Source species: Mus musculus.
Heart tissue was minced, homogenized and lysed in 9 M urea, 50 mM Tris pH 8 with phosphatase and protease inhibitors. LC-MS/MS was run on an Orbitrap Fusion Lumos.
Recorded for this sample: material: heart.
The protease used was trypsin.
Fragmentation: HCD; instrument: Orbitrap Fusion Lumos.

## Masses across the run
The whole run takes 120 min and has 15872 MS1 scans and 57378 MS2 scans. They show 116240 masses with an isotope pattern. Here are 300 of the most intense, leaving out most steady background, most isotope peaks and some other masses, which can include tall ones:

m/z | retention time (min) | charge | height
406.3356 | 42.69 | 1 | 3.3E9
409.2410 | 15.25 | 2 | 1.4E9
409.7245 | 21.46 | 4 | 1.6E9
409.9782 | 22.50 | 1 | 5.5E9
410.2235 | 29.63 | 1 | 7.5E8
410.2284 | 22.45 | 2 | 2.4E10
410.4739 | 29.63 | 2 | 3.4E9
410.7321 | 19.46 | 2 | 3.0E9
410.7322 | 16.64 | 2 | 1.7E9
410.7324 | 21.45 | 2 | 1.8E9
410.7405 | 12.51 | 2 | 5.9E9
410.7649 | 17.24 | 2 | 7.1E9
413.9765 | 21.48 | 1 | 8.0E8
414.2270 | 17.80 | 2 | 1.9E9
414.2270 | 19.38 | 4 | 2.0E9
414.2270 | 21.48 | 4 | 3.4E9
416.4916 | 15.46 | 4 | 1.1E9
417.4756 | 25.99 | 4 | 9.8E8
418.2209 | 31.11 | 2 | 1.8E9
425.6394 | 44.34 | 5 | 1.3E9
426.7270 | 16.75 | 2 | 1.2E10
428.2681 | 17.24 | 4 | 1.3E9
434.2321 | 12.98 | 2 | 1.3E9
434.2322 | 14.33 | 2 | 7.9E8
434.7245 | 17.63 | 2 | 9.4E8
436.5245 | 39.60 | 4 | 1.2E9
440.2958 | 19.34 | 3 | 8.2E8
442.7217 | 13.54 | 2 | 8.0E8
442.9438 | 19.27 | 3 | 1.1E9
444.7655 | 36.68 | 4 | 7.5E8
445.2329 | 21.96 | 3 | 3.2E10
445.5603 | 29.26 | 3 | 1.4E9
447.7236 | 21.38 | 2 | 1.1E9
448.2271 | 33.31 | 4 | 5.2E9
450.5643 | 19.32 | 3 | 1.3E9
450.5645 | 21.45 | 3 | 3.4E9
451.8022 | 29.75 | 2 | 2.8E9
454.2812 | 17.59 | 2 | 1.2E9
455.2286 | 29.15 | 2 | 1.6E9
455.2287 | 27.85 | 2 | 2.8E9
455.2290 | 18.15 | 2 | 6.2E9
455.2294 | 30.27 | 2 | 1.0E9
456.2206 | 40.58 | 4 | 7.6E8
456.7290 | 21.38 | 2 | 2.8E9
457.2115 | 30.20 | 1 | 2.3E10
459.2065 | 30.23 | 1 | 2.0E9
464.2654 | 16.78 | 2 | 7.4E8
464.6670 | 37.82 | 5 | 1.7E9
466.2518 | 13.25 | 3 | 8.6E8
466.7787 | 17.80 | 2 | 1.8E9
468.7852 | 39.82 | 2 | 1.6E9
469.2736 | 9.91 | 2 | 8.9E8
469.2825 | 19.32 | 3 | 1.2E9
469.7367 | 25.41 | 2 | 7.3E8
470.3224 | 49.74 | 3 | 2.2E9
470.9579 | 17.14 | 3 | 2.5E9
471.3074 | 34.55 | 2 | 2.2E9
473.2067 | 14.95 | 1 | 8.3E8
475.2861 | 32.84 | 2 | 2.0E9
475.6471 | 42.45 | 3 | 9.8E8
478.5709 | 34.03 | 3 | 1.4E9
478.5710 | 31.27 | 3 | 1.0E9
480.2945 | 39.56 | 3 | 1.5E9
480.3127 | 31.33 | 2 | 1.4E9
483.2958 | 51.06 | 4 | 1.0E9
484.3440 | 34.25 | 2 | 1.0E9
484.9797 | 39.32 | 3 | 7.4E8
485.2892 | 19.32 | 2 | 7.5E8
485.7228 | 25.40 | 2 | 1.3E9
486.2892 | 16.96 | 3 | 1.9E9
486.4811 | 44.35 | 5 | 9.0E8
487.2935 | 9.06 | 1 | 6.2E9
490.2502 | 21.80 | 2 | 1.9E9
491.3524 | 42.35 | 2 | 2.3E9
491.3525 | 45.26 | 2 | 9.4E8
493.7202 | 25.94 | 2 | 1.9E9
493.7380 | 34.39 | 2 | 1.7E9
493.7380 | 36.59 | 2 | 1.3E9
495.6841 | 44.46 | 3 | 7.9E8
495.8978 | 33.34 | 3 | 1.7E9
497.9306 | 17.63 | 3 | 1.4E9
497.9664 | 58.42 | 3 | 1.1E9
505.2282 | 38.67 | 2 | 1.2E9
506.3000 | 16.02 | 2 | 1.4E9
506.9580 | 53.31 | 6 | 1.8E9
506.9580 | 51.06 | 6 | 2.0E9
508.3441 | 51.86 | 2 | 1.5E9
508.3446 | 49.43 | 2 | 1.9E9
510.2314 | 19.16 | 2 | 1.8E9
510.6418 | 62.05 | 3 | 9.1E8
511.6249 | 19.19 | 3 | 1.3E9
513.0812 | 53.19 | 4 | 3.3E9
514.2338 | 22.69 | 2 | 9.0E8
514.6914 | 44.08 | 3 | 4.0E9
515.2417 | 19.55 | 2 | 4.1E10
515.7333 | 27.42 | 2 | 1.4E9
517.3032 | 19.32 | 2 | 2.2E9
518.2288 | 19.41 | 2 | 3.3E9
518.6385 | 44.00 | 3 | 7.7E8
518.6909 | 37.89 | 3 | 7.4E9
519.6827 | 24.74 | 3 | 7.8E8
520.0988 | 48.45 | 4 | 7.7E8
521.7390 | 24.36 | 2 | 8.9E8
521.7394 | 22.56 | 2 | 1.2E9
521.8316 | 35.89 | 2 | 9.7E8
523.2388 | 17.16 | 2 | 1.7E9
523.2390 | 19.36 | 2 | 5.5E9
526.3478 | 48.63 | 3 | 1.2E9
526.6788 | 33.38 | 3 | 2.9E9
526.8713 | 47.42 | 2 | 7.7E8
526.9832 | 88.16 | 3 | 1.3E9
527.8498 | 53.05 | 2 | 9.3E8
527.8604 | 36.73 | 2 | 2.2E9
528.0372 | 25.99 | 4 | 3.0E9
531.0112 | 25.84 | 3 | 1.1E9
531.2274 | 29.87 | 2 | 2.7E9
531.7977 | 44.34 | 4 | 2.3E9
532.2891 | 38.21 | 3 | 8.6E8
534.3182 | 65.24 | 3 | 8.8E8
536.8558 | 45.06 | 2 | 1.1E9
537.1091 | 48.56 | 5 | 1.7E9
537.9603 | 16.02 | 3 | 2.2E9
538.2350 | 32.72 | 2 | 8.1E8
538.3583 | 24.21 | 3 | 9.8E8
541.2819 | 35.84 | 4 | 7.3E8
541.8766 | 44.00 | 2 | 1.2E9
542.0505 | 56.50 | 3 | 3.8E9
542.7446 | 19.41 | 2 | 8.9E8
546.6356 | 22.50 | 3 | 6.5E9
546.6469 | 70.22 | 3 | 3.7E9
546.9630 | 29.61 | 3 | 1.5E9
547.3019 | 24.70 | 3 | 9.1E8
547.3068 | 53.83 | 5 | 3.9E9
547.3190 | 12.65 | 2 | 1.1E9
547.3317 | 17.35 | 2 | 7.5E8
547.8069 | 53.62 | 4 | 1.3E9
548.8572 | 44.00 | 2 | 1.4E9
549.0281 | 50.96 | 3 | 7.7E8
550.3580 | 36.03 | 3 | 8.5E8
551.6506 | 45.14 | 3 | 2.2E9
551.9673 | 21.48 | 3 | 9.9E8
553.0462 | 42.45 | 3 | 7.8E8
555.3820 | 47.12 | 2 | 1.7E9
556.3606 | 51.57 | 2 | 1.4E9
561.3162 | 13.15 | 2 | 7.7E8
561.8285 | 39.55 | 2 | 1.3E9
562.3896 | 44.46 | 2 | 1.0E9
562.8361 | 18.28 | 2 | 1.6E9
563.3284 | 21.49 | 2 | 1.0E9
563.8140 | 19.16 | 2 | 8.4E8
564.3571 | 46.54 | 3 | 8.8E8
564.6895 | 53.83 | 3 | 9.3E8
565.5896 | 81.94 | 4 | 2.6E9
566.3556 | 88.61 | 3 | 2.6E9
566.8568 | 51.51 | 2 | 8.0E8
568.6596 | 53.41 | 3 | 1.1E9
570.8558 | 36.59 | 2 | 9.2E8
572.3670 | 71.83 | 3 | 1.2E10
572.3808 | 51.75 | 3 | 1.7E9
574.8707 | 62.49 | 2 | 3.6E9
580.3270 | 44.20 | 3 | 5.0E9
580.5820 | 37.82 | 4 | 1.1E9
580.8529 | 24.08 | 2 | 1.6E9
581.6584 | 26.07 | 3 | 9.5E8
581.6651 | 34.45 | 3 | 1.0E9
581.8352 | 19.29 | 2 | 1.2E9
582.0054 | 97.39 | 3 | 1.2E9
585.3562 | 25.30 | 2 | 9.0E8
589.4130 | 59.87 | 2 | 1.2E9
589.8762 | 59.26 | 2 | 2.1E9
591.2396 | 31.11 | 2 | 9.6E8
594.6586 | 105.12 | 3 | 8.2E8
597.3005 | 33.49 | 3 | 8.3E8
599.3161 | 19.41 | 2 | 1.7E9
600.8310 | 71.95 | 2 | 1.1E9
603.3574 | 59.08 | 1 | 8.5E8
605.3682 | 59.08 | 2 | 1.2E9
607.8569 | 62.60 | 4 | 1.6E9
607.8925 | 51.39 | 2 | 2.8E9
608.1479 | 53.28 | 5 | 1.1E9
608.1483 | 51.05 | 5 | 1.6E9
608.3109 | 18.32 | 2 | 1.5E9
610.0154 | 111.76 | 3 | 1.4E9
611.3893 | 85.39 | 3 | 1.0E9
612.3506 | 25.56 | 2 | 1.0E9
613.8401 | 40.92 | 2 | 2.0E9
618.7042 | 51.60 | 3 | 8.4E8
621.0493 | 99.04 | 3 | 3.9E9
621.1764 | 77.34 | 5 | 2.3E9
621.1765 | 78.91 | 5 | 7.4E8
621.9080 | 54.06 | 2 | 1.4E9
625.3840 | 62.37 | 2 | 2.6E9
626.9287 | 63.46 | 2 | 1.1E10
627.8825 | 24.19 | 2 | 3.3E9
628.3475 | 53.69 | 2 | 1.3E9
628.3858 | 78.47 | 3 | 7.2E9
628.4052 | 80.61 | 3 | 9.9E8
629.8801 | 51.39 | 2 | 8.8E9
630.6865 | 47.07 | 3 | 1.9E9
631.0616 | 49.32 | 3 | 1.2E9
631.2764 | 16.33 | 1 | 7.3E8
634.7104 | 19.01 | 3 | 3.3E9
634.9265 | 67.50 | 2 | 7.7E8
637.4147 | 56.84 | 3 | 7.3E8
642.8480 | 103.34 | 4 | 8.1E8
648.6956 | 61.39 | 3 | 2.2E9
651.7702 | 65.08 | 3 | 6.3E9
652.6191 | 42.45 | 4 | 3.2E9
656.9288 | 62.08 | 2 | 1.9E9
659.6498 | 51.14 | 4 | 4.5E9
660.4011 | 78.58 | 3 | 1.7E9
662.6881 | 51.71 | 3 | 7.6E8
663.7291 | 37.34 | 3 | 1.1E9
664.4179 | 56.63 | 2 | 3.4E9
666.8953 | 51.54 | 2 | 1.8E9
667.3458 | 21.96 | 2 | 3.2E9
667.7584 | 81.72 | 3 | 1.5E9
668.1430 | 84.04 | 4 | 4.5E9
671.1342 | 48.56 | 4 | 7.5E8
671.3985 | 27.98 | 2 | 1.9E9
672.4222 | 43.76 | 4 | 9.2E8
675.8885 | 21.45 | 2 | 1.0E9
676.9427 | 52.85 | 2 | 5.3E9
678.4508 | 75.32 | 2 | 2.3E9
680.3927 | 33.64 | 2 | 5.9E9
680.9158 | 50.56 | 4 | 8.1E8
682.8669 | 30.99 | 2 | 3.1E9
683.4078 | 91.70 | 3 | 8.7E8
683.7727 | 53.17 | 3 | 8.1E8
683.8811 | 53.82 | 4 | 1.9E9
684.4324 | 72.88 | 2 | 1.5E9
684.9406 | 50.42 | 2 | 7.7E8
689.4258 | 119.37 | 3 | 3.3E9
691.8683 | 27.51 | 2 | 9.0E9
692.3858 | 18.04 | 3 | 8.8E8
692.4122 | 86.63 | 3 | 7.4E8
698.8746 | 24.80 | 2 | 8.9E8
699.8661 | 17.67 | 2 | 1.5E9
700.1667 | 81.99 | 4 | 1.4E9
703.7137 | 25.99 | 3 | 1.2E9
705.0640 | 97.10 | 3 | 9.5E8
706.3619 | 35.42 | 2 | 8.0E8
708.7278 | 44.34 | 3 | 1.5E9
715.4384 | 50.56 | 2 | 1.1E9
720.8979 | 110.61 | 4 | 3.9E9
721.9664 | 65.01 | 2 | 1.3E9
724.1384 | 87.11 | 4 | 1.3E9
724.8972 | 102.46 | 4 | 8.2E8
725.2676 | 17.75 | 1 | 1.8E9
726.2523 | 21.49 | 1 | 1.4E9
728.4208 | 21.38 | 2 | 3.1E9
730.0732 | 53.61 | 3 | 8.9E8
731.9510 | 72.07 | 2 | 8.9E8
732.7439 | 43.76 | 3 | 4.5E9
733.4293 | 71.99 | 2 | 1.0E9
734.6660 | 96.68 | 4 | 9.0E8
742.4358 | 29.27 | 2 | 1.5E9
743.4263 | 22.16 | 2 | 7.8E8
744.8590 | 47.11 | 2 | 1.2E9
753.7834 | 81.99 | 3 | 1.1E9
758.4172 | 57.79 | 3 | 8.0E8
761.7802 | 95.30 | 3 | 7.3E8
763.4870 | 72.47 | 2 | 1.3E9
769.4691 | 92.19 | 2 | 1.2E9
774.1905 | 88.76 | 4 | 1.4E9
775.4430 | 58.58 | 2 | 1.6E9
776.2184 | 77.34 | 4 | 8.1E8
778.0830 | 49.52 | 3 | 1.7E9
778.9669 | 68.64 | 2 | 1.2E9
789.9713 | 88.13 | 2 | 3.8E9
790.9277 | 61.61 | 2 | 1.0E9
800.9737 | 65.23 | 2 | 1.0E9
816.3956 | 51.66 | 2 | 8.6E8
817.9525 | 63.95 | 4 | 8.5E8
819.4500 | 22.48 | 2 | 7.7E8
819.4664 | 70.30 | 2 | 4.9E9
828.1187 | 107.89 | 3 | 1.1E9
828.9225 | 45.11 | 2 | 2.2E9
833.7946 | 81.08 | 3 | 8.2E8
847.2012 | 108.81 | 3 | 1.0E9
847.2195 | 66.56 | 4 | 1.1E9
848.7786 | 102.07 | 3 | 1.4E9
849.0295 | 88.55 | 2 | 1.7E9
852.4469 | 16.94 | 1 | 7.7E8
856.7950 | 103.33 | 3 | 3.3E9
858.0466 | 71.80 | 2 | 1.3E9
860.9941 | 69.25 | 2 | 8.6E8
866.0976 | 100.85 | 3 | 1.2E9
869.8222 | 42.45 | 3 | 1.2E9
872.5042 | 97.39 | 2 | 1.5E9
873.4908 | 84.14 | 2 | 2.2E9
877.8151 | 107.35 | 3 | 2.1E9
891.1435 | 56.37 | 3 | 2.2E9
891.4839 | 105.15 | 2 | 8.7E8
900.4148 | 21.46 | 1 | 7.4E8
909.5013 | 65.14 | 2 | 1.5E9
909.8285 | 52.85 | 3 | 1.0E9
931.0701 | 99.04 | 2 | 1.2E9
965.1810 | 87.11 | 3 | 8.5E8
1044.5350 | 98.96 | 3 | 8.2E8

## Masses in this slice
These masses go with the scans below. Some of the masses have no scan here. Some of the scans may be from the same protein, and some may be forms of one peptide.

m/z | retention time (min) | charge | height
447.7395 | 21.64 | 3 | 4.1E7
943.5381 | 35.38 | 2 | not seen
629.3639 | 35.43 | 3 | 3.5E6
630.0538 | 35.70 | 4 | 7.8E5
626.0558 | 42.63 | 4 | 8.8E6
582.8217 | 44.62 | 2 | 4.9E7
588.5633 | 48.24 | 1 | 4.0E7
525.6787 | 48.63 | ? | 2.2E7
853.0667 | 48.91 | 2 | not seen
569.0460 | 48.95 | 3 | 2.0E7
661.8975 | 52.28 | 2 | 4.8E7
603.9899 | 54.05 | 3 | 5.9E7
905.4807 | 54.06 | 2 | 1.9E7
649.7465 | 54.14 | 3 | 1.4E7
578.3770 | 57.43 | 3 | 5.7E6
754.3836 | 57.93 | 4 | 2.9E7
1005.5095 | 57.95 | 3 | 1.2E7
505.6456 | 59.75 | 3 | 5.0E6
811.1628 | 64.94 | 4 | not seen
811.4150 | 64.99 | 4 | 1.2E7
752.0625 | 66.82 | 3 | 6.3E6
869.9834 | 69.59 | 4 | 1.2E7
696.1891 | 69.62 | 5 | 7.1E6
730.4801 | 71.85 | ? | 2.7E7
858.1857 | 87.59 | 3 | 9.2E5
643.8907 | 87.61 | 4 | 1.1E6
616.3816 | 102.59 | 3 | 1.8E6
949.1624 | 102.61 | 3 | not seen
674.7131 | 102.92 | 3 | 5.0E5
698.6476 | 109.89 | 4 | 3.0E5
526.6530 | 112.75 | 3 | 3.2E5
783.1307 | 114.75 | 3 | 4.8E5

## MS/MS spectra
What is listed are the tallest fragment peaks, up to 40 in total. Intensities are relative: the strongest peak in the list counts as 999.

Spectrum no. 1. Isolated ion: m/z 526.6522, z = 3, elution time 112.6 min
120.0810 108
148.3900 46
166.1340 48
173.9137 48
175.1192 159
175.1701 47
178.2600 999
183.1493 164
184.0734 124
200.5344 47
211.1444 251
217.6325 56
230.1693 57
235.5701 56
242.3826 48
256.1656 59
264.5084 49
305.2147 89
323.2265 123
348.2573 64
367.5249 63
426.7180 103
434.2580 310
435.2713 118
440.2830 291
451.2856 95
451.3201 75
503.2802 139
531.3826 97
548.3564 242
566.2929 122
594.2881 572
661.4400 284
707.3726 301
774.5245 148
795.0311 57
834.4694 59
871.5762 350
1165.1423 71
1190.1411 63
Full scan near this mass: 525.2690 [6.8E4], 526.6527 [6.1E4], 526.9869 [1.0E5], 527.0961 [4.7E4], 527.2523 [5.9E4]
Ions assigned: b2 at 594.2881 | y7 at 871.5762 | b1 at 434.2580 | b3 at 707.3726 | y5 at 661.4400 | int. LP at 211.1444 | y4 at 548.3564 | int. LP-CO at 183.1493 | y1 at 175.1192 | y6 at 774.5245 | a2 at 566.2929 | y3 at 435.2713 | immonium F at 120.0810 | intact tag at 305.2147
Rank 1: (tmtpro)-EC(cam)LPLIIFLR, 99%

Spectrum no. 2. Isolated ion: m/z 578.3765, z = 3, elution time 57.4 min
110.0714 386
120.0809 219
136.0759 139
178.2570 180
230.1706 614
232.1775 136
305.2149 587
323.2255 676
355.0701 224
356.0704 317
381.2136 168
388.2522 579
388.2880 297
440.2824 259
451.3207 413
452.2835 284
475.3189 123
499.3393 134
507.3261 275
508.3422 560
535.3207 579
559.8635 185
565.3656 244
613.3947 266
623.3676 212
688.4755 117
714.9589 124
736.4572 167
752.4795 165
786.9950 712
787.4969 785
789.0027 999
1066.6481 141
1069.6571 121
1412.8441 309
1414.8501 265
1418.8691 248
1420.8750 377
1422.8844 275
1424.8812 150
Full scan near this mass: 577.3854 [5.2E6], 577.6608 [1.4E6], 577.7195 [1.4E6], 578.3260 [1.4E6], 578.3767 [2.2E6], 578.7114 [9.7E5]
Ions assigned: intact tag at 305.2149 | y2 at 508.3422 | y1 at 451.3207 | b1 at 452.2835 | b5²⁺ at 613.3947 | b2 at 565.3656 | immonium F at 120.0809 | y3 at 623.3676 | y4 at 736.4572 | b3²⁺ at 499.3393
Rank 1: (tmtpro)-FIK(tmtpro)IDGK(tmtpro), 99%

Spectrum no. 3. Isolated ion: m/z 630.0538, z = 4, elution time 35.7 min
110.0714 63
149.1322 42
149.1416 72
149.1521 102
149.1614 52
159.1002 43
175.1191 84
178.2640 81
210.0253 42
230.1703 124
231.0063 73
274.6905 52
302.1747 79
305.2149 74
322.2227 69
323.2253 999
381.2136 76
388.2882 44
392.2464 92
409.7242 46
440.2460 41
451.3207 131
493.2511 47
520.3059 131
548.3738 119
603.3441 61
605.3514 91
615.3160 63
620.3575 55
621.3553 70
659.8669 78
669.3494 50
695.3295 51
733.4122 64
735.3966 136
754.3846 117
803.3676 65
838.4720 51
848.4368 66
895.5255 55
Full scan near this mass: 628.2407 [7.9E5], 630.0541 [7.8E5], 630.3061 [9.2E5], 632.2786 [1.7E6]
Ions assigned: b4 at 735.3966 | b2 at 520.3059 | b1 at 392.2464 | y5-CH4SO at 605.3514 | y1 at 175.1191 | intact tag at 305.2149 | b3 at 621.3553 | y7-CH4SO at 848.4368 | y6-CH4SO at 733.4122 | immonium H at 110.0714 | b3-H2O at 603.3441 | y5 at 669.3494
Rank 1: (tmtpro)-SQTNLTDC(cam)PFHDQPHLM(ox)R, 90%

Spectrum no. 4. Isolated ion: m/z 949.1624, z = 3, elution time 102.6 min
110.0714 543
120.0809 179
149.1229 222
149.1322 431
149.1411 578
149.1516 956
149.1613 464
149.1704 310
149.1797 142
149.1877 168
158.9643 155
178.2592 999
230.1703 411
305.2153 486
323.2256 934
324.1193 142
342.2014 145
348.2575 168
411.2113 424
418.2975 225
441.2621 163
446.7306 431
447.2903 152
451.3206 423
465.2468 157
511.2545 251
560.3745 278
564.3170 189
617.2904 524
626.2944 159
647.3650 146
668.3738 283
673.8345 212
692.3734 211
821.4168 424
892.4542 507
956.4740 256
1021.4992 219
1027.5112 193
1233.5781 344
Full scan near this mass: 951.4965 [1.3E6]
Ions assigned: b5 at 892.4542 | intact tag at 305.2153 | b4 at 821.4168 | y1 at 451.3206 | b8-H2O at 1233.5781 | y3 at 668.3738 | y6 at 956.4740 | b6 at 1021.4992 | b3 at 692.3734 | y7 at 1027.5112 | b2 at 564.3170 | b1 at 465.2468 | int. LID at 342.2014
Rank 1: (tmtpro)-C(cam)VQEAEETLLIDIASNSGC(cam)K(tmtpro), 99%

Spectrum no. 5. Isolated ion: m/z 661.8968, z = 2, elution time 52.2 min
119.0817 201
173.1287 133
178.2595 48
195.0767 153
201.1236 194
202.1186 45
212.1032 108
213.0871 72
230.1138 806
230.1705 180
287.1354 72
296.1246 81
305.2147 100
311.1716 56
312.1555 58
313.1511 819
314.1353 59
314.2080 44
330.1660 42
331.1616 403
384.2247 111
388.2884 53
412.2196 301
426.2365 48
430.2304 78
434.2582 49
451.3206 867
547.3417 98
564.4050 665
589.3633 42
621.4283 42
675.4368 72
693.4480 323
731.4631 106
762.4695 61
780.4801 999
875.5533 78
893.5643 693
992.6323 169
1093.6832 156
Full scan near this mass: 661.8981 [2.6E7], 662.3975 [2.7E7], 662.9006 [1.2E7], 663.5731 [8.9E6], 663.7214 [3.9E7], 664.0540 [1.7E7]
Ions assigned: y4 at 780.4801 | y1 at 451.3206 | b3-H2O at 313.1511 | b2 at 230.1138 | y5 at 893.5643 | y2 at 564.4050 | b3 at 331.1616 | y3 at 693.4480 | b4-H2O at 412.2196 | int. TV at 201.1236 | y6 at 992.6323 | y7 at 1093.6832 | int. TV-CO at 173.1287 | b2-H2O at 212.1032 | intact tag at 305.2147 | y7²⁺ at 547.3417 | y5-H2O at 875.5533 | b4 at 430.2304 | y3-H2O at 675.4368 | b2-NH3 at 213.0871 | y4-H2O at 762.4695 | b3-NH3 at 314.1353 | int. LSE-H2O at 312.1555 | a2 at 202.1186 | int. TVL at 314.2080 | int. LSE at 330.1660
Rank 1: TQTVLSELK(tmtpro), 99%

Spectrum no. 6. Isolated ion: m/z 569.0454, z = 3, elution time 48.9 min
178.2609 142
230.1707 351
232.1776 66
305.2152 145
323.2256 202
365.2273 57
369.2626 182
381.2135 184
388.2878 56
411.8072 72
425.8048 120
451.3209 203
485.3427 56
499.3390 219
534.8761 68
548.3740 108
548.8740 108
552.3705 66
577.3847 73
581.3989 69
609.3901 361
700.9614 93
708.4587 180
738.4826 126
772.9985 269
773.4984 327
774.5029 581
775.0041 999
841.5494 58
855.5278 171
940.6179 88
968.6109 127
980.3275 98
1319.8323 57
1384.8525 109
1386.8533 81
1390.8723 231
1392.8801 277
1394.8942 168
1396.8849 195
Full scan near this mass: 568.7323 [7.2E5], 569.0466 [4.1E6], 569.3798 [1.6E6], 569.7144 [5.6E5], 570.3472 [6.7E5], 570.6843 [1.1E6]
Ions assigned: y3 at 609.3901 | b3²⁺ at 499.3390 | y1 at 451.3209 | b1²⁺ at 369.2626 | y4 at 708.4587 | y5 at 855.5278 | intact tag at 305.2152 | y6 at 968.6109 | b2²⁺ at 425.8048 | b4²⁺ at 548.8740 | b5²⁺ at 577.3847 | y2 at 552.3705
Rank 1: (tmtpro)-K(tmtpro)IFVGTK(tmtpro), 99%

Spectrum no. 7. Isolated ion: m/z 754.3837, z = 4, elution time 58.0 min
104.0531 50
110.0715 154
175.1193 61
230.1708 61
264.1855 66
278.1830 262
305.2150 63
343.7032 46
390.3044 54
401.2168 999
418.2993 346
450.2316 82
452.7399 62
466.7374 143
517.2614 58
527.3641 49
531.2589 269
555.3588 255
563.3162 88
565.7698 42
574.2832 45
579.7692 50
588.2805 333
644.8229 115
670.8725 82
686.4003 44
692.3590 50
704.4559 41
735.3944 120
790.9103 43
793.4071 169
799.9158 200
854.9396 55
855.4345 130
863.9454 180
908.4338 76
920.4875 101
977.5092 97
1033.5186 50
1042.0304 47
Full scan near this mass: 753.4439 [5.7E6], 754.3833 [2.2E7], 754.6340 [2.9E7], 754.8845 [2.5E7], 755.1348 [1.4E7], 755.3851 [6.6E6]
Ions assigned: b4²⁺ at 401.2168 | b1 at 418.2993 | b7²⁺ at 588.2805 | b6²⁺ at 531.2589 | b2²⁺ at 278.1830 | b2 at 555.3588 | y11²⁺ at 799.9158 | y12²⁺ at 863.9454 | y7 at 793.4071 | immonium H at 110.0715 | b5²⁺ at 466.7374 | y12-NH3²⁺ at 855.4345 | y10²⁺ at 735.3944 | b8²⁺ at 644.8229 | y13²⁺ at 920.4875 | y14²⁺ at 977.5092 | y5 at 563.3162 | y9²⁺ at 670.8725 | y4 at 450.2316 | y8 at 908.4338 | intact tag at 305.2150 | y1 at 175.1193 | y12-H2O²⁺ at 854.9396 | a1 at 390.3044 | b7-NH3²⁺ at 579.7692 | immonium M at 104.0531 | y6 at 692.3590 | y15-NH3²⁺ at 1033.5186 | a2 at 527.3641 | y15²⁺ at 1042.0304 | b3²⁺ at 343.7032 | b3 at 686.4003 | y11-H2O²⁺ at 790.9103
Rank 1: (tmtpro)-LHMDMENLQEEK(tmtpro)DTEISSTR, 99%

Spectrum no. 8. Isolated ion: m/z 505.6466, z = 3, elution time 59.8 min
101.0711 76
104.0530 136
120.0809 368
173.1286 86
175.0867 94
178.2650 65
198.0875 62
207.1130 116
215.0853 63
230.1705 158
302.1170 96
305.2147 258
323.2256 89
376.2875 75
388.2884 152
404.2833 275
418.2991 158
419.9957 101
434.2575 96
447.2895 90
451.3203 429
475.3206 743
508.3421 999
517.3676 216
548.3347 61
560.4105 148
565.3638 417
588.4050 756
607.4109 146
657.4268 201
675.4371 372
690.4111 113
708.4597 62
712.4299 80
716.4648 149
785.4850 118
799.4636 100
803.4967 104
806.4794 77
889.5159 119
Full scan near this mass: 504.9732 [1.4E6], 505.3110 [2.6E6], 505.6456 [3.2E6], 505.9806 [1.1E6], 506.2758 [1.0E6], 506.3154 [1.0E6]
Ions assigned: b3 at 588.4050 | b2 at 475.3206 | y1 at 451.3203 | y2 at 565.3638 | immonium F at 120.0809 | intact tag at 305.2147 | b1 at 418.2991 | b4 at 716.4648 | a3 at 560.4105 | b5-H2O at 785.4850 | b5 at 803.4967 | y4 at 799.4636 | y3 at 712.4299 | immonium Q at 101.0711 | y2-NH3 at 548.3347
Rank 1: (tmtpro)-LGIQSFNK(tmtpro), 99%

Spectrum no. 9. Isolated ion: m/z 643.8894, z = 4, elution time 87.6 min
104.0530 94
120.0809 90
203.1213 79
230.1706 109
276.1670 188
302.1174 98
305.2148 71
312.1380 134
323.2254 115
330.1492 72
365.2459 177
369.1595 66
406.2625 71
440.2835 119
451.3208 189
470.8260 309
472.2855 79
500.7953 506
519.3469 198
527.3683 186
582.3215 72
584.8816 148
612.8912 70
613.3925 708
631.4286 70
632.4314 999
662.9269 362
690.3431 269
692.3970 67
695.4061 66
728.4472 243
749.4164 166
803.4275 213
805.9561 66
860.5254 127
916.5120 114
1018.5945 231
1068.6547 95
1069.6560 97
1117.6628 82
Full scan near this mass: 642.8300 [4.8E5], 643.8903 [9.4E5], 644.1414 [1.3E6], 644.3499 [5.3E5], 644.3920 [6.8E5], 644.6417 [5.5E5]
Ions assigned: b3 at 632.4314 | y6²⁺ at 613.3925 | y7²⁺ at 662.9269 | y3²⁺ at 470.8260 | y8²⁺ at 728.4472 | b7 at 1018.5945 | b2 at 519.3469 | y1 at 451.3208 | y4²⁺ at 527.3683 | y5²⁺ at 584.8816 | int. PMT-H2O at 312.1380 | b5 at 860.5254 | immonium M at 104.0530 | b8 at 1117.6628 | int. PMT at 330.1492 | intact tag at 305.2148 | b1 at 406.2625
Rank 1: (tmtpro)-TLLPMTGVMVGDIGK(tmtpro)K(tmtpro), 99%

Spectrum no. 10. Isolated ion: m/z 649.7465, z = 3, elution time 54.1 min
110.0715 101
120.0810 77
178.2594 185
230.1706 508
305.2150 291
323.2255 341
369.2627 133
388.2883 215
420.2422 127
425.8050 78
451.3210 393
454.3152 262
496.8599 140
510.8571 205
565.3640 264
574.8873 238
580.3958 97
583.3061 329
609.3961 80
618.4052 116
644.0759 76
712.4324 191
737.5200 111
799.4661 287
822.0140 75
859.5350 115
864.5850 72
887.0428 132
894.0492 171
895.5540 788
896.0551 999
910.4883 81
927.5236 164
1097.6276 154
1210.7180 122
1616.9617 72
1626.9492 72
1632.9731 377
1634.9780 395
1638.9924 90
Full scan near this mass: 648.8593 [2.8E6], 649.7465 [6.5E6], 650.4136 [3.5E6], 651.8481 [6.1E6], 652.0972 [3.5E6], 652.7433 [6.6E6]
Relative to scan 8, this peptide measures about 432.30 Da heavier. Shared peaks include scan 8's y1, y2, y3 and y4.
Ions assigned: y1 at 451.3210 | intact tag at 305.2150 | y4 at 799.4661 | y2 at 565.3640 | b3²⁺ at 454.3152 | b5²⁺ at 574.8873 | b4²⁺ at 510.8571 | y3 at 712.4324 | y5 at 927.5236 | y7 at 1097.6276 | b1²⁺ at 369.2627 | y8 at 1210.7180 | b6²⁺ at 618.4052 | b1 at 737.5200 | b6-H2O²⁺ at 609.3961 | b2²⁺ at 425.8050 | immonium F at 120.0810 | p-NH3³⁺ at 644.0759
Rank 1: (tmtpro)-K(tmtpro)LGIQSFNK(tmtpro), 99%

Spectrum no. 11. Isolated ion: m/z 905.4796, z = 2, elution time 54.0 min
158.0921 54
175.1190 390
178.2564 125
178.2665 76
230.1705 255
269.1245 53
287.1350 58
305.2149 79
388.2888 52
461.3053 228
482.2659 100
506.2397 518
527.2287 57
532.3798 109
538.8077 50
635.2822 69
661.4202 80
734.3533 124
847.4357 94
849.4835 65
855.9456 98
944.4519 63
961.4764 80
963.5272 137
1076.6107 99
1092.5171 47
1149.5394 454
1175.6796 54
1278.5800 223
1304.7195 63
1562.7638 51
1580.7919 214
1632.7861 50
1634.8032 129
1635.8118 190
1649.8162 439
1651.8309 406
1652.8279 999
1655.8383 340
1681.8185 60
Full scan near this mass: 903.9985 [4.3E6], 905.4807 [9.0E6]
Ions assigned: y4 at 506.2397 | y10 at 1149.5394 | y1 at 175.1190 | y11 at 1278.5800 | b6 at 963.5272 | y6 at 734.3533 | b2 at 532.3798 | b6²⁺ at 482.2659 | b7 at 1076.6107 | y12²⁺ at 855.9456 | y7 at 847.4357 | y8 at 961.4764 | b3 at 661.4202 | intact tag at 305.2149 | y5 at 635.2822 | b5 at 849.4835 | b9 at 1304.7195 | y8-NH3 at 944.4519 | y2-NH3 at 287.1350 | y1-NH3 at 158.0921 | b8 at 1175.6796 | b7²⁺ at 538.8077 | y9 at 1092.5171
Rank 1: VK(tmtpro)EGMNIVEAMER, 99%

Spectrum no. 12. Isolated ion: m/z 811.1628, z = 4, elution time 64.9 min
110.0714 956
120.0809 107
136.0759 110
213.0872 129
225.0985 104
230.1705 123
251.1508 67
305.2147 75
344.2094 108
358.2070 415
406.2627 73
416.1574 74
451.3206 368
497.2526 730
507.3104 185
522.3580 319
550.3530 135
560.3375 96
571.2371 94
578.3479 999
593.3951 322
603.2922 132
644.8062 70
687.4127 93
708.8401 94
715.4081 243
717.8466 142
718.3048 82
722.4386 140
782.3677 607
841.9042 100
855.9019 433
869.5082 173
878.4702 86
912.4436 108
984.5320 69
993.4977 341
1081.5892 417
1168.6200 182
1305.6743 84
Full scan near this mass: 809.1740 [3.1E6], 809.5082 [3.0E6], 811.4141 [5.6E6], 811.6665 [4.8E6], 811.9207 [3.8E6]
Ions assigned: b3 at 578.3479 | immonium H at 110.0714 | b6²⁺ at 497.2526 | b11²⁺ at 782.3677 | b12²⁺ at 855.9019 | y7 at 1081.5892 | b4²⁺ at 358.2070 | y1 at 451.3206 | b6 at 993.4977 | y3 at 593.3951 | y2 at 522.3580 | b4 at 715.4081 | b2 at 507.3104 | y8 at 1168.6200 | y5 at 869.5082 | b10²⁺ at 717.8466 | y4 at 722.4386 | a3 at 550.3530 | b8²⁺ at 603.2922 | int. DP at 213.0872 | immonium Y at 136.0759 | b13²⁺ at 912.4436 | immonium F at 120.0809 | int. HS at 225.0985 | b3-H2O at 560.3375 | b10-H2O²⁺ at 708.8401 | int. PDTQE at 571.2371 | a4 at 687.4127 | b5 at 878.4702 | y9 at 1305.6743 | int. PDTQEF at 718.3048 | intact tag at 305.2147 | int. HYD at 416.1574 | b1 at 406.2627 | b9-H2O²⁺ at 644.8062 | y6 at 984.5320 | int. LH at 251.1508
Rank 1: (tmtpro)-TTAHYDPDTQEFILHSPDFEAAK(tmtpro), 99%

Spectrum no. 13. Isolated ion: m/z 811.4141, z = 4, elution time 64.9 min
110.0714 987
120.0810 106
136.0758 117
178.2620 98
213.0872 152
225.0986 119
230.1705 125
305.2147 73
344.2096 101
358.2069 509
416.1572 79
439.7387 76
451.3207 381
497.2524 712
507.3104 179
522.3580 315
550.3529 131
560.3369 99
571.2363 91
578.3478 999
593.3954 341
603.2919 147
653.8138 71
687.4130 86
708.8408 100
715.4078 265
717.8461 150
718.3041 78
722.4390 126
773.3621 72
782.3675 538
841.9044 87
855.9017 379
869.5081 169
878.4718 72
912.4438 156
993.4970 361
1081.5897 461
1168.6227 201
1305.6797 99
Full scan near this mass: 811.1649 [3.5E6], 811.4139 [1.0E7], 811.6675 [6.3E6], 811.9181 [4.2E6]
Ions assigned: b3 at 578.3478 | immonium H at 110.0714 | b6²⁺ at 497.2524 | b11²⁺ at 782.3675 | b4²⁺ at 358.2069 | y7 at 1081.5897 | y1 at 451.3207 | b12²⁺ at 855.9017 | b6 at 993.4970 | y3 at 593.3954 | y2 at 522.3580 | b4 at 715.4078 | y8 at 1168.6227 | b2 at 507.3104 | y5 at 869.5081 | b13²⁺ at 912.4438 | int. DP at 213.0872 | b10²⁺ at 717.8461 | b8²⁺ at 603.2919 | a3 at 550.3529 | y4 at 722.4390 | int. HS at 225.0986 | immonium Y at 136.0758 | immonium F at 120.0810 | b10-H2O²⁺ at 708.8408 | b3-H2O at 560.3369 | y9 at 1305.6797 | int. PDTQE at 571.2363 | a4 at 687.4130 | int. HYD at 416.1572 | int. PDTQEF at 718.3041 | b5²⁺ at 439.7387 | intact tag at 305.2147 | b5 at 878.4718 | b11-H2O²⁺ at 773.3621 | b9²⁺ at 653.8138
Rank 1: (tmtpro)-TTAHYDPDTQEFILHSPDFEAAK(tmtpro) picked at isotope +1, 99%

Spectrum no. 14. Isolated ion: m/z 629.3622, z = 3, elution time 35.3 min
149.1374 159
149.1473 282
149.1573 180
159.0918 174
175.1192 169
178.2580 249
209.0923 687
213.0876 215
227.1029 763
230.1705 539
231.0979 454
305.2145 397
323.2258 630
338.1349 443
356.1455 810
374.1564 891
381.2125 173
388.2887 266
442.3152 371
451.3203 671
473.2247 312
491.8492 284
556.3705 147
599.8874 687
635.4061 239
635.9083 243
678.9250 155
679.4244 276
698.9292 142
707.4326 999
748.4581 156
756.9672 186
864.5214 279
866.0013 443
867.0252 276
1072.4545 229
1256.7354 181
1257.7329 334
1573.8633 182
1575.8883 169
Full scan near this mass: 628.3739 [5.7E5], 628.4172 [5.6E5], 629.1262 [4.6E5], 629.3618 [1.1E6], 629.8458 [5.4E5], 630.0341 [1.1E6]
Ions assigned: y8²⁺ at 707.4326 | b3 at 374.1564 | b3-H2O at 356.1455 | b2-H2O at 227.1029 | y5²⁺ at 599.8874 | y1 at 451.3203 | int. TE at 231.0979 | intact tag at 305.2145 | y2²⁺ at 442.3152 | b4 at 473.2247 | y3²⁺ at 491.8492 | y6²⁺+i at 635.9083 | y6²⁺ at 635.4061 | int. TE-H2O at 213.0876 | y9²⁺ at 756.9672 | y9-NH3²⁺ at 748.4581 | y7²⁺ at 678.9250 | y4²⁺ at 556.3705
Rank 1: (ac)-TTEVGSASEVK(tmtpro)K(tmtpro), 99%

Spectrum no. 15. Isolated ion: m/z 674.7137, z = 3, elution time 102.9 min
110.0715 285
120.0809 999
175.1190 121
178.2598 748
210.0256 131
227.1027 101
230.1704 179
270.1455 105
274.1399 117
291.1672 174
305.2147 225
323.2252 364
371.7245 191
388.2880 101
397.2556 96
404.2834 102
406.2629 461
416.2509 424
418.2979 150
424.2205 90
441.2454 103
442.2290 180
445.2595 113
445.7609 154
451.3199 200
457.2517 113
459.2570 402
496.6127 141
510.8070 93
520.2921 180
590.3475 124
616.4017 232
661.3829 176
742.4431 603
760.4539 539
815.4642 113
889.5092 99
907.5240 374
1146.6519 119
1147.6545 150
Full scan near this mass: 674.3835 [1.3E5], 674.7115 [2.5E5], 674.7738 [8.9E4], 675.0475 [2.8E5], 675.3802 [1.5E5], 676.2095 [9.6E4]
Ions assigned: no assignments
Rank 1: unidentified

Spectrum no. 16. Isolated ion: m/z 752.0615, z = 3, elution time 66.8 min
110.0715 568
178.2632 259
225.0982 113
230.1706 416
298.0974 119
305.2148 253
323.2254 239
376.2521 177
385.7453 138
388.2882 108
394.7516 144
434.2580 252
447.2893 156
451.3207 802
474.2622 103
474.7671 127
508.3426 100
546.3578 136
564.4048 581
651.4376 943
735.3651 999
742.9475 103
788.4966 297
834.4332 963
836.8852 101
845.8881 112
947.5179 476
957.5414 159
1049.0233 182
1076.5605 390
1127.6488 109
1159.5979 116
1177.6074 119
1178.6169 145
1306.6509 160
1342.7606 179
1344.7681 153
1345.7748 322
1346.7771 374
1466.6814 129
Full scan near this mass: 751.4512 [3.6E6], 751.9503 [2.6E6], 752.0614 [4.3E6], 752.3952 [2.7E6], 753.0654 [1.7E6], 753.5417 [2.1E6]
Ions assigned: b3 at 735.3651 | b4 at 834.4332 | y3 at 651.4376 | y1 at 451.3207 | y2 at 564.4048 | immonium H at 110.0715 | b5 at 947.5179 | b6 at 1076.5605 | y4 at 788.4966 | intact tag at 305.2148 | b1 at 434.2580 | b8 at 1306.6509 | y7 at 1178.6169 | y4²⁺ at 394.7516 | y4-H2O²⁺ at 385.7453 | b9 at 1466.6814 | y5²⁺ at 474.7671 | int. C(cam)H at 298.0974 | b7 at 1177.6074 | b7-H2O at 1159.5979 | int. HS at 225.0982 | b11²⁺ at 845.8881 | b11-H2O²⁺ at 836.8852
Rank 1: (tmtpro)-EWDVLETEC(cam)HSLK(tmtpro), 99%

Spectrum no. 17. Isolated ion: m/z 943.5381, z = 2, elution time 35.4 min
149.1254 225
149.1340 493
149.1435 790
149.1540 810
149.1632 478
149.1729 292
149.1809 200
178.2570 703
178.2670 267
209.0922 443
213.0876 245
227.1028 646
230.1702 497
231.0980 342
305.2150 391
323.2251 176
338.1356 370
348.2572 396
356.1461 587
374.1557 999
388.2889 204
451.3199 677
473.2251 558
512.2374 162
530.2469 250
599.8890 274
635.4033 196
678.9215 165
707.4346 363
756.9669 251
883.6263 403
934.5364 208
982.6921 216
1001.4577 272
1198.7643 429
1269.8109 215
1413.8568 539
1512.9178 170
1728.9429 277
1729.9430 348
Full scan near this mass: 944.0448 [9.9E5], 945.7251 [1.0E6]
The same neutral mass as scan 14, at another charge and at about the same time. Shared peaks include that scan's b3, b4, y1, y6²⁺, y7²⁺, y8²⁺ and y9²⁺.
Ions assigned: b3 at 374.1557 | y1 at 451.3199 | b2-H2O at 227.1028 | b3-H2O at 356.1461 | b4 at 473.2251 | y8 at 1413.8568 | y5 at 1198.7643 | y2 at 883.6263 | intact tag at 305.2150 | y8²⁺ at 707.4346 | int. TE at 231.0980 | y9²⁺ at 756.9669 | b5 at 530.2469 | int. TE-H2O at 213.0876 | y3 at 982.6921 | y6 at 1269.8109 | p-H2O²⁺ at 934.5364 | y6²⁺ at 635.4033 | y9 at 1512.9178 | y7²⁺ at 678.9215 | b5-H2O at 512.2374
Rank 1: (ac)-TTEVGSASEVK(tmtpro)K(tmtpro), 99%

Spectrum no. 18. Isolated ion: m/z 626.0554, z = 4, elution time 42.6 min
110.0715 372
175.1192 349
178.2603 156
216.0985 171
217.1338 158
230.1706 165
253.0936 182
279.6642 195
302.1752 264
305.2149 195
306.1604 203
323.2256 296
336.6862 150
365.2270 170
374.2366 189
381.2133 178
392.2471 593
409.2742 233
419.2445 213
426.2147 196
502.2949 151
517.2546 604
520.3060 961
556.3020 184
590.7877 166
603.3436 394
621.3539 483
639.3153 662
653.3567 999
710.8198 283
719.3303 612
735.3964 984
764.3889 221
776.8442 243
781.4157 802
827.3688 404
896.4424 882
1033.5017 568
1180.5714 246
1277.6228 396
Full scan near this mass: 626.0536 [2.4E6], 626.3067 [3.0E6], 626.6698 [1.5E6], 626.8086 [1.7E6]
Relative to scan 3, this peptide measures about 15.99 Da lighter. Shared peaks include scan 3's b1, b2, b3, b4 and y1. Moved by the same mass: scan 3's y5 to 653.3567.
Ions assigned: y5 at 653.3567 | b4 at 735.3964 | b2 at 520.3060 | y7 at 896.4424 | y6 at 781.4157 | y10²⁺ at 639.3153 | y11²⁺ at 719.3303 | y8²⁺ at 517.2546 | b1 at 392.2471 | y8 at 1033.5017 | b3 at 621.3539 | y13²⁺ at 827.3688 | y10 at 1277.6228 | b3-H2O at 603.3436 | immonium H at 110.0715 | y1 at 175.1192 | y11-NH3²⁺ at 710.8198 | y9 at 1180.5714 | y12²⁺ at 776.8442 | y6-NH3 at 764.3889 | y3 at 419.2445 | y2 at 306.1604 | intact tag at 305.2149 | y4 at 556.3020 | int. HD at 253.0936 | int. TN at 216.0985 | y9²⁺ at 590.7877 | b2-H2O at 502.2949
Rank 1: (tmtpro)-SQTNLTDC(cam)PFHDQPHLMR, 99%

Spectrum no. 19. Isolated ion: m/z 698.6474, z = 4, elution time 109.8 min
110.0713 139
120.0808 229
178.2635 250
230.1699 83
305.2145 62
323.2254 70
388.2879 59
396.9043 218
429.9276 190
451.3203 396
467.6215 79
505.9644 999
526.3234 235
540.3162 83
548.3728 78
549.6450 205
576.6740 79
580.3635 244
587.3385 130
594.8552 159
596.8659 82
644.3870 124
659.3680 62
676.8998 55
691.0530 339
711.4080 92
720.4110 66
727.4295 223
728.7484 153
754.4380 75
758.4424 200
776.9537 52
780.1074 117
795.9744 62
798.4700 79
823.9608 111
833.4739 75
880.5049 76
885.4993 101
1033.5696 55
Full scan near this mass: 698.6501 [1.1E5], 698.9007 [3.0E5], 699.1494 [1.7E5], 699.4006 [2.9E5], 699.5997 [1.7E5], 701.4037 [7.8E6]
Ions assigned: b8³⁺ at 505.9644 | y1 at 451.3203 | y2 at 580.3635 | b4²⁺ at 526.3234 | immonium F at 120.0808 | y3 at 727.4295 | b5³⁺ at 396.9043 | b9³⁺ at 549.6450 | b8²⁺ at 758.4424 | b6³⁺ at 429.9276 | b5²⁺ at 594.8552 | immonium H at 110.0713 | b10³⁺ at 587.3385 | b6²⁺ at 644.3870 | b9²⁺ at 823.9608 | y5 at 885.4993 | y4 at 798.4700 | b7³⁺ at 467.6215 | b10²⁺ at 880.5049 | intact tag at 305.2145
Rank 1: (tmtpro)-ADK(tmtpro)QHVLDMLFSAFEK(tmtpro), 99%

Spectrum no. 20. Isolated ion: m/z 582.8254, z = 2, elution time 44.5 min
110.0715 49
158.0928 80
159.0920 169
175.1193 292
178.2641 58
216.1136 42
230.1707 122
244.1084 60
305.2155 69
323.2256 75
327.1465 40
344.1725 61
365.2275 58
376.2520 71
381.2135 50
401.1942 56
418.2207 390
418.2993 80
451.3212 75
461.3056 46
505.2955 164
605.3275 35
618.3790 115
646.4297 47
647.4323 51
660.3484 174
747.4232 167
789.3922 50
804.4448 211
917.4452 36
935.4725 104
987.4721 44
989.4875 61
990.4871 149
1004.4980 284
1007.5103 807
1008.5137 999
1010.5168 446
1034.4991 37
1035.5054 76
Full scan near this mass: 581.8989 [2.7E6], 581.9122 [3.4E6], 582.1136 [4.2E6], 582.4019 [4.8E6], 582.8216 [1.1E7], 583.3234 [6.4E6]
Ions assigned: y3 at 418.2207 | y1 at 175.1193 | b5 at 804.4448 | y5 at 660.3484 | immonium W at 159.0920 | b4 at 747.4232 | b2 at 505.2955 | b3 at 618.3790 | y1-NH3 at 158.0928 | b1 at 376.2520 | intact tag at 305.2155 | y2-NH3 at 344.1725 | y3-NH3 at 401.1942 | y6 at 789.3922
Rank 1: (tmtpro)-AELEGWR, 90%

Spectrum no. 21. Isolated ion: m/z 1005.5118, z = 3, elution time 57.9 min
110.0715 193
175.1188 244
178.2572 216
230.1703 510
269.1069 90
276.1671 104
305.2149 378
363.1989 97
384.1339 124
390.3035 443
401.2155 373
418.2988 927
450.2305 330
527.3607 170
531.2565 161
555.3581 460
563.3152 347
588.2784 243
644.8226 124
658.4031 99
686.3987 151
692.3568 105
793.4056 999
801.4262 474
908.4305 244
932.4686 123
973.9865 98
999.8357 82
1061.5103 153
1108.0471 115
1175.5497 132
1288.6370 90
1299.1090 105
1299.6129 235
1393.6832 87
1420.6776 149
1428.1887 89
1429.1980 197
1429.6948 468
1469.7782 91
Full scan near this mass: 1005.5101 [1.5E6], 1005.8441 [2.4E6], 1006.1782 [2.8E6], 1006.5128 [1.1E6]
Same neutral mass as scan 7, in a different charge state and at about the same time. The peaks in common include that scan's b7²⁺, b8²⁺, y1, y4, y5, y6, y7 and y8.
Ions assigned: y7 at 793.4056 | b1 at 418.2988 | b4 at 801.4262 | b2 at 555.3581 | a1 at 390.3035 | intact tag at 305.2149 | b4²⁺ at 401.2155 | y5 at 563.3152 | y4 at 450.2305 | y8 at 908.4305 | y1 at 175.1188 | b7²⁺ at 588.2784 | y19²⁺+i at 1299.6129 | immonium H at 110.0715 | a2 at 527.3607 | b6²⁺ at 531.2565 | b6 at 1061.5103 | b3 at 686.3987 | b7 at 1175.5497 | int. HMD at 384.1339 | b8²⁺ at 644.8226 | b5 at 932.4686 | y6 at 692.3568 | y19²⁺ at 1299.1090 | y2 at 276.1671 | a3 at 658.4031 | y3 at 363.1989 | y10 at 1469.7782 | int. HM at 269.1069 | b8 at 1288.6370 | p-NH3³⁺ at 999.8357
Rank 1: (tmtpro)-LHMDMENLQEEK(tmtpro)DTEISSTR, 99%

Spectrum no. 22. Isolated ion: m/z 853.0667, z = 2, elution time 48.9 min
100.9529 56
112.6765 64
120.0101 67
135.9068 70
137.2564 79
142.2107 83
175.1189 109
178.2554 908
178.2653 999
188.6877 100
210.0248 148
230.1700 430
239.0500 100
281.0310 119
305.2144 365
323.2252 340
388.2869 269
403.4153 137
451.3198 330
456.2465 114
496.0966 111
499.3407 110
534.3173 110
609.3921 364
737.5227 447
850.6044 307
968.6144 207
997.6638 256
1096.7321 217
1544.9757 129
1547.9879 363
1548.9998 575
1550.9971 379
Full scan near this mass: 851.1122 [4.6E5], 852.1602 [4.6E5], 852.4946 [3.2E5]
The same neutral mass as scan 6, in a different charge state and at about the same time. Shared peaks include that scan's y1, y3 and y6.
Ions assigned: b1 at 737.5227 | intact tag at 305.2144 | y3 at 609.3921 | y1 at 451.3198 | b2 at 850.6044 | b3 at 997.6638 | b4 at 1096.7321 | y6 at 968.6144
Rank 1: (tmtpro)-K(tmtpro)IFVGTK(tmtpro), 95%

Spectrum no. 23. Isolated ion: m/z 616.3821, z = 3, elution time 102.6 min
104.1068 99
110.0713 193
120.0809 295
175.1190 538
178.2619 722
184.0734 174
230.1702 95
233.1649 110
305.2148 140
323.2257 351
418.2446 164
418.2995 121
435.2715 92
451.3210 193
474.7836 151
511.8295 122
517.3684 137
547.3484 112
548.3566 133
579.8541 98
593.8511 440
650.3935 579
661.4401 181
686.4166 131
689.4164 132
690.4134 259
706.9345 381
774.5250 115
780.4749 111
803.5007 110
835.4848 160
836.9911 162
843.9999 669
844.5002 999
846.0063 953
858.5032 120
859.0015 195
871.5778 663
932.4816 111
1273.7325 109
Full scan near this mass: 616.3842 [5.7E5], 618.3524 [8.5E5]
Against scan 1, this peptide measures about 269.19 Da heavier. Recurring here: that scan's y1, y3, y4, y5, y6 and y7.
Ions assigned: y7 at 871.5778 | b8²⁺ at 650.3935 | y1 at 175.1190 | b7²⁺ at 593.8511 | b9²⁺ at 706.9345 | immonium F at 120.0809 | y5 at 661.4401 | y3-NH3 at 418.2446 | intact tag at 305.2148 | y4 at 548.3566 | b3-NH3 at 686.4166 | b1 at 418.2995 | y6 at 774.5250 | b10²⁺ at 780.4749 | y10 at 1273.7325 | y3 at 435.2715
Rank 1: (tmtpro)-LREC(cam)LPLIIFLR, 99%

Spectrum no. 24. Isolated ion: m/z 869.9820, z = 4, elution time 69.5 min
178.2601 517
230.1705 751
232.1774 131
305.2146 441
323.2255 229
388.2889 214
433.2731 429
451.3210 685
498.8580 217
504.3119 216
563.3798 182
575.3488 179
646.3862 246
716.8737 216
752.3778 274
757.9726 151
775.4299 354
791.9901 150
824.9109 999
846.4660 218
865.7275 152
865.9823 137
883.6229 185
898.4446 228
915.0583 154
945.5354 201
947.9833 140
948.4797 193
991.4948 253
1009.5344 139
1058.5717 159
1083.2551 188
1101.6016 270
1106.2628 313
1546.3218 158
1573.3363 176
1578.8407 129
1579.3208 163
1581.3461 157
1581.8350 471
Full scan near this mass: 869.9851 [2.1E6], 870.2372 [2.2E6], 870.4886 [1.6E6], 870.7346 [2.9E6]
Ions assigned: b13²⁺ at 824.9109 | y1 at 451.3210 | intact tag at 305.2146 | b1 at 433.2731 | b5 at 775.4299 | b16²⁺ at 991.4948 | b4 at 646.3862 | b14²⁺ at 898.4446 | b6 at 846.4660 | y3²⁺ at 498.8580 | b2 at 504.3119 | b11²⁺ at 716.8737 | b7 at 945.5354 | b15²⁺+i at 948.4797 | y2 at 883.6229 | y4²⁺ at 563.3798 | b3 at 575.3488 | y10²⁺ at 915.0583 | p-NH3⁴⁺ at 865.7275 | y8²⁺ at 791.9901 | b15²⁺ at 947.9833 | b22³⁺ at 1009.5344 | p-NH3⁴⁺+i at 865.9823
Rank 1: (tmtpro)-QAAAEAVSERDTDFVSLQEELK(tmtpro)K(tmtpro), 99%

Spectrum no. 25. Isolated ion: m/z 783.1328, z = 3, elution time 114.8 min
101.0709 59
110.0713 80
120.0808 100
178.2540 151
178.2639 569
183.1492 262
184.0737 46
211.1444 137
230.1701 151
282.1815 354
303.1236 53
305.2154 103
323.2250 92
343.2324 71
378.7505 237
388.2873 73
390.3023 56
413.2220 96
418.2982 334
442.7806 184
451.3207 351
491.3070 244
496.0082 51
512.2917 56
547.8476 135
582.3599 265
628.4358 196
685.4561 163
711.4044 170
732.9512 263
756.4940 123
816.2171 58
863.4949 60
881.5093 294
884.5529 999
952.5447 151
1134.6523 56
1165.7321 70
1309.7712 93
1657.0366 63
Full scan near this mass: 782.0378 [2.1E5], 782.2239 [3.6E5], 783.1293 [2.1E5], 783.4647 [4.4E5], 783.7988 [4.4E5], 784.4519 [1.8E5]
Ions assigned: b6 at 884.5529 | int. PLA at 282.1815 | y1 at 451.3207 | b1 at 418.2982 | y5 at 881.5093 | y2 at 582.3599 | int. PI-CO at 183.1492 | b3 at 628.4358 | y3 at 711.4044 | b4 at 685.4561 | y6 at 952.5447 | int. PI at 211.1444 | b5 at 756.4940 | intact tag at 305.2154 | int. PLAM at 413.2220 | b9 at 1165.7321 | y5-H2O at 863.4949 | immonium Q at 101.0709 | int. PLAMV at 512.2917 | a1 at 390.3023
Rank 1: (tmtpro)-LPIGAQPLAMVAGLEMK(tmtpro), 99%

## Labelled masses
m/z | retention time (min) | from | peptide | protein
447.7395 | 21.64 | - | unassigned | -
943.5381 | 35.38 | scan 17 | (ac)-TTEVGSASEVK(tmtpro)K(tmtpro) | Epb41l2
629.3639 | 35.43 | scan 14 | (ac)-TTEVGSASEVK(tmtpro)K(tmtpro) | Epb41l2
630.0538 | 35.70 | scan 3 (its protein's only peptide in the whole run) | (tmtpro)-SQTNLTDC(cam)PFHDQPHLM(ox)R | Cst3 (rests on one peptide)
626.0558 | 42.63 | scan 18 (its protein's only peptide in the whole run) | (tmtpro)-SQTNLTDC(cam)PFHDQPHLMR | Cst3 (rests on one peptide)
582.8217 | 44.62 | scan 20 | (tmtpro)-AELEGWR | Slmap
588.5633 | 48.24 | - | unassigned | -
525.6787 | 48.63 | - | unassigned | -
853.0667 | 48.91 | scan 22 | (tmtpro)-K(tmtpro)IFVGTK(tmtpro) | Rps4x
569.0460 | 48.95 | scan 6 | (tmtpro)-K(tmtpro)IFVGTK(tmtpro) | Rps4x
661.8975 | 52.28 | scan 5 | TQTVLSELK(tmtpro) | Slmap
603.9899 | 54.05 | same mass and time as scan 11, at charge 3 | VK(tmtpro)EGMNIVEAMER | Ppia
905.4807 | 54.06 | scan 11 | VK(tmtpro)EGMNIVEAMER | Ppia
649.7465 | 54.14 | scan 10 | (tmtpro)-K(tmtpro)LGIQSFNK(tmtpro) | Cd34
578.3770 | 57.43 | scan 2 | (tmtpro)-FIK(tmtpro)IDGK(tmtpro) | Rps4x
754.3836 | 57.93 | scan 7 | (tmtpro)-LHMDMENLQEEK(tmtpro)DTEISSTR | Slmap
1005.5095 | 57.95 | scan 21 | (tmtpro)-LHMDMENLQEEK(tmtpro)DTEISSTR | Slmap
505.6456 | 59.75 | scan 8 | (tmtpro)-LGIQSFNK(tmtpro) | Cd34
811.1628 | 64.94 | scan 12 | (tmtpro)-TTAHYDPDTQEFILHSPDFEAAK(tmtpro) | Acox3
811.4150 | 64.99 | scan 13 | (tmtpro)-TTAHYDPDTQEFILHSPDFEAAK(tmtpro) picked at isotope +1 | Acox3
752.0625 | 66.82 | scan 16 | (tmtpro)-EWDVLETEC(cam)HSLK(tmtpro) | Slmap
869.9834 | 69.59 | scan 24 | (tmtpro)-QAAAEAVSERDTDFVSLQEELK(tmtpro)K(tmtpro) | Slmap
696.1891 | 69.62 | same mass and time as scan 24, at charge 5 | (tmtpro)-QAAAEAVSERDTDFVSLQEELK(tmtpro)K(tmtpro) | Slmap
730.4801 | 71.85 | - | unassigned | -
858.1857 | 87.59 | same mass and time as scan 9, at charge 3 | (tmtpro)-TLLPMTGVMVGDIGK(tmtpro)K(tmtpro) | Acox3
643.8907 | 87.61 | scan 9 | (tmtpro)-TLLPMTGVMVGDIGK(tmtpro)K(tmtpro) | Acox3
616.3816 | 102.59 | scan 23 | (tmtpro)-LREC(cam)LPLIIFLR | Rps4x
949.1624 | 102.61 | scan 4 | (tmtpro)-C(cam)VQEAEETLLIDIASNSGC(cam)K(tmtpro) | Ocrl
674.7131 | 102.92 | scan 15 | unassigned | -
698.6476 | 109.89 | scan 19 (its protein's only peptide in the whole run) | (tmtpro)-ADK(tmtpro)QHVLDMLFSAFEK(tmtpro) | Gtf2f2 (rests on one peptide)
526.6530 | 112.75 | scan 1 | (tmtpro)-EC(cam)LPLIIFLR | Rps4x
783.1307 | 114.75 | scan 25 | (tmtpro)-LPIGAQPLAMVAGLEMK(tmtpro) | Ocrl

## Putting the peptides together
- Scans 1, 2, 6, 22 and 23: 4 peptides of Small ribosomal subunit protein eS4 (Rps4x, P62702). These scans cover residues 38-49, 69-75 and 128-134 of its 263 residues.
- Scans 4 and 25: 2 peptides of Inositol polyphosphate 5-phosphatase OCRL (Ocrl, Q6NVF0). These scans cover residues 5-21 and 64-83 of its 900 residues.
- Scans 5, 7, 16, 20, 21 and 24: 5 peptides of Sarcolemmal membrane-associated protein (Slmap, Q3URD3). These scans cover residues 572-591, 606-628, 631-637, 682-694 and 774-782 of its 845 residues.
- Scans 8 and 10: 2 peptides of Hematopoietic progenitor cell antigen CD34 (Cd34, Q3TJP6). These scans cover residues 266-274 of its 325 residues.
- Scans 9, 12 and 13: 2 peptides of Peroxisomal acyl-coenzyme A oxidase 3 (Acox3, Q9EPL9). These scans cover residues 172-194 and 235-250 of its 700 residues.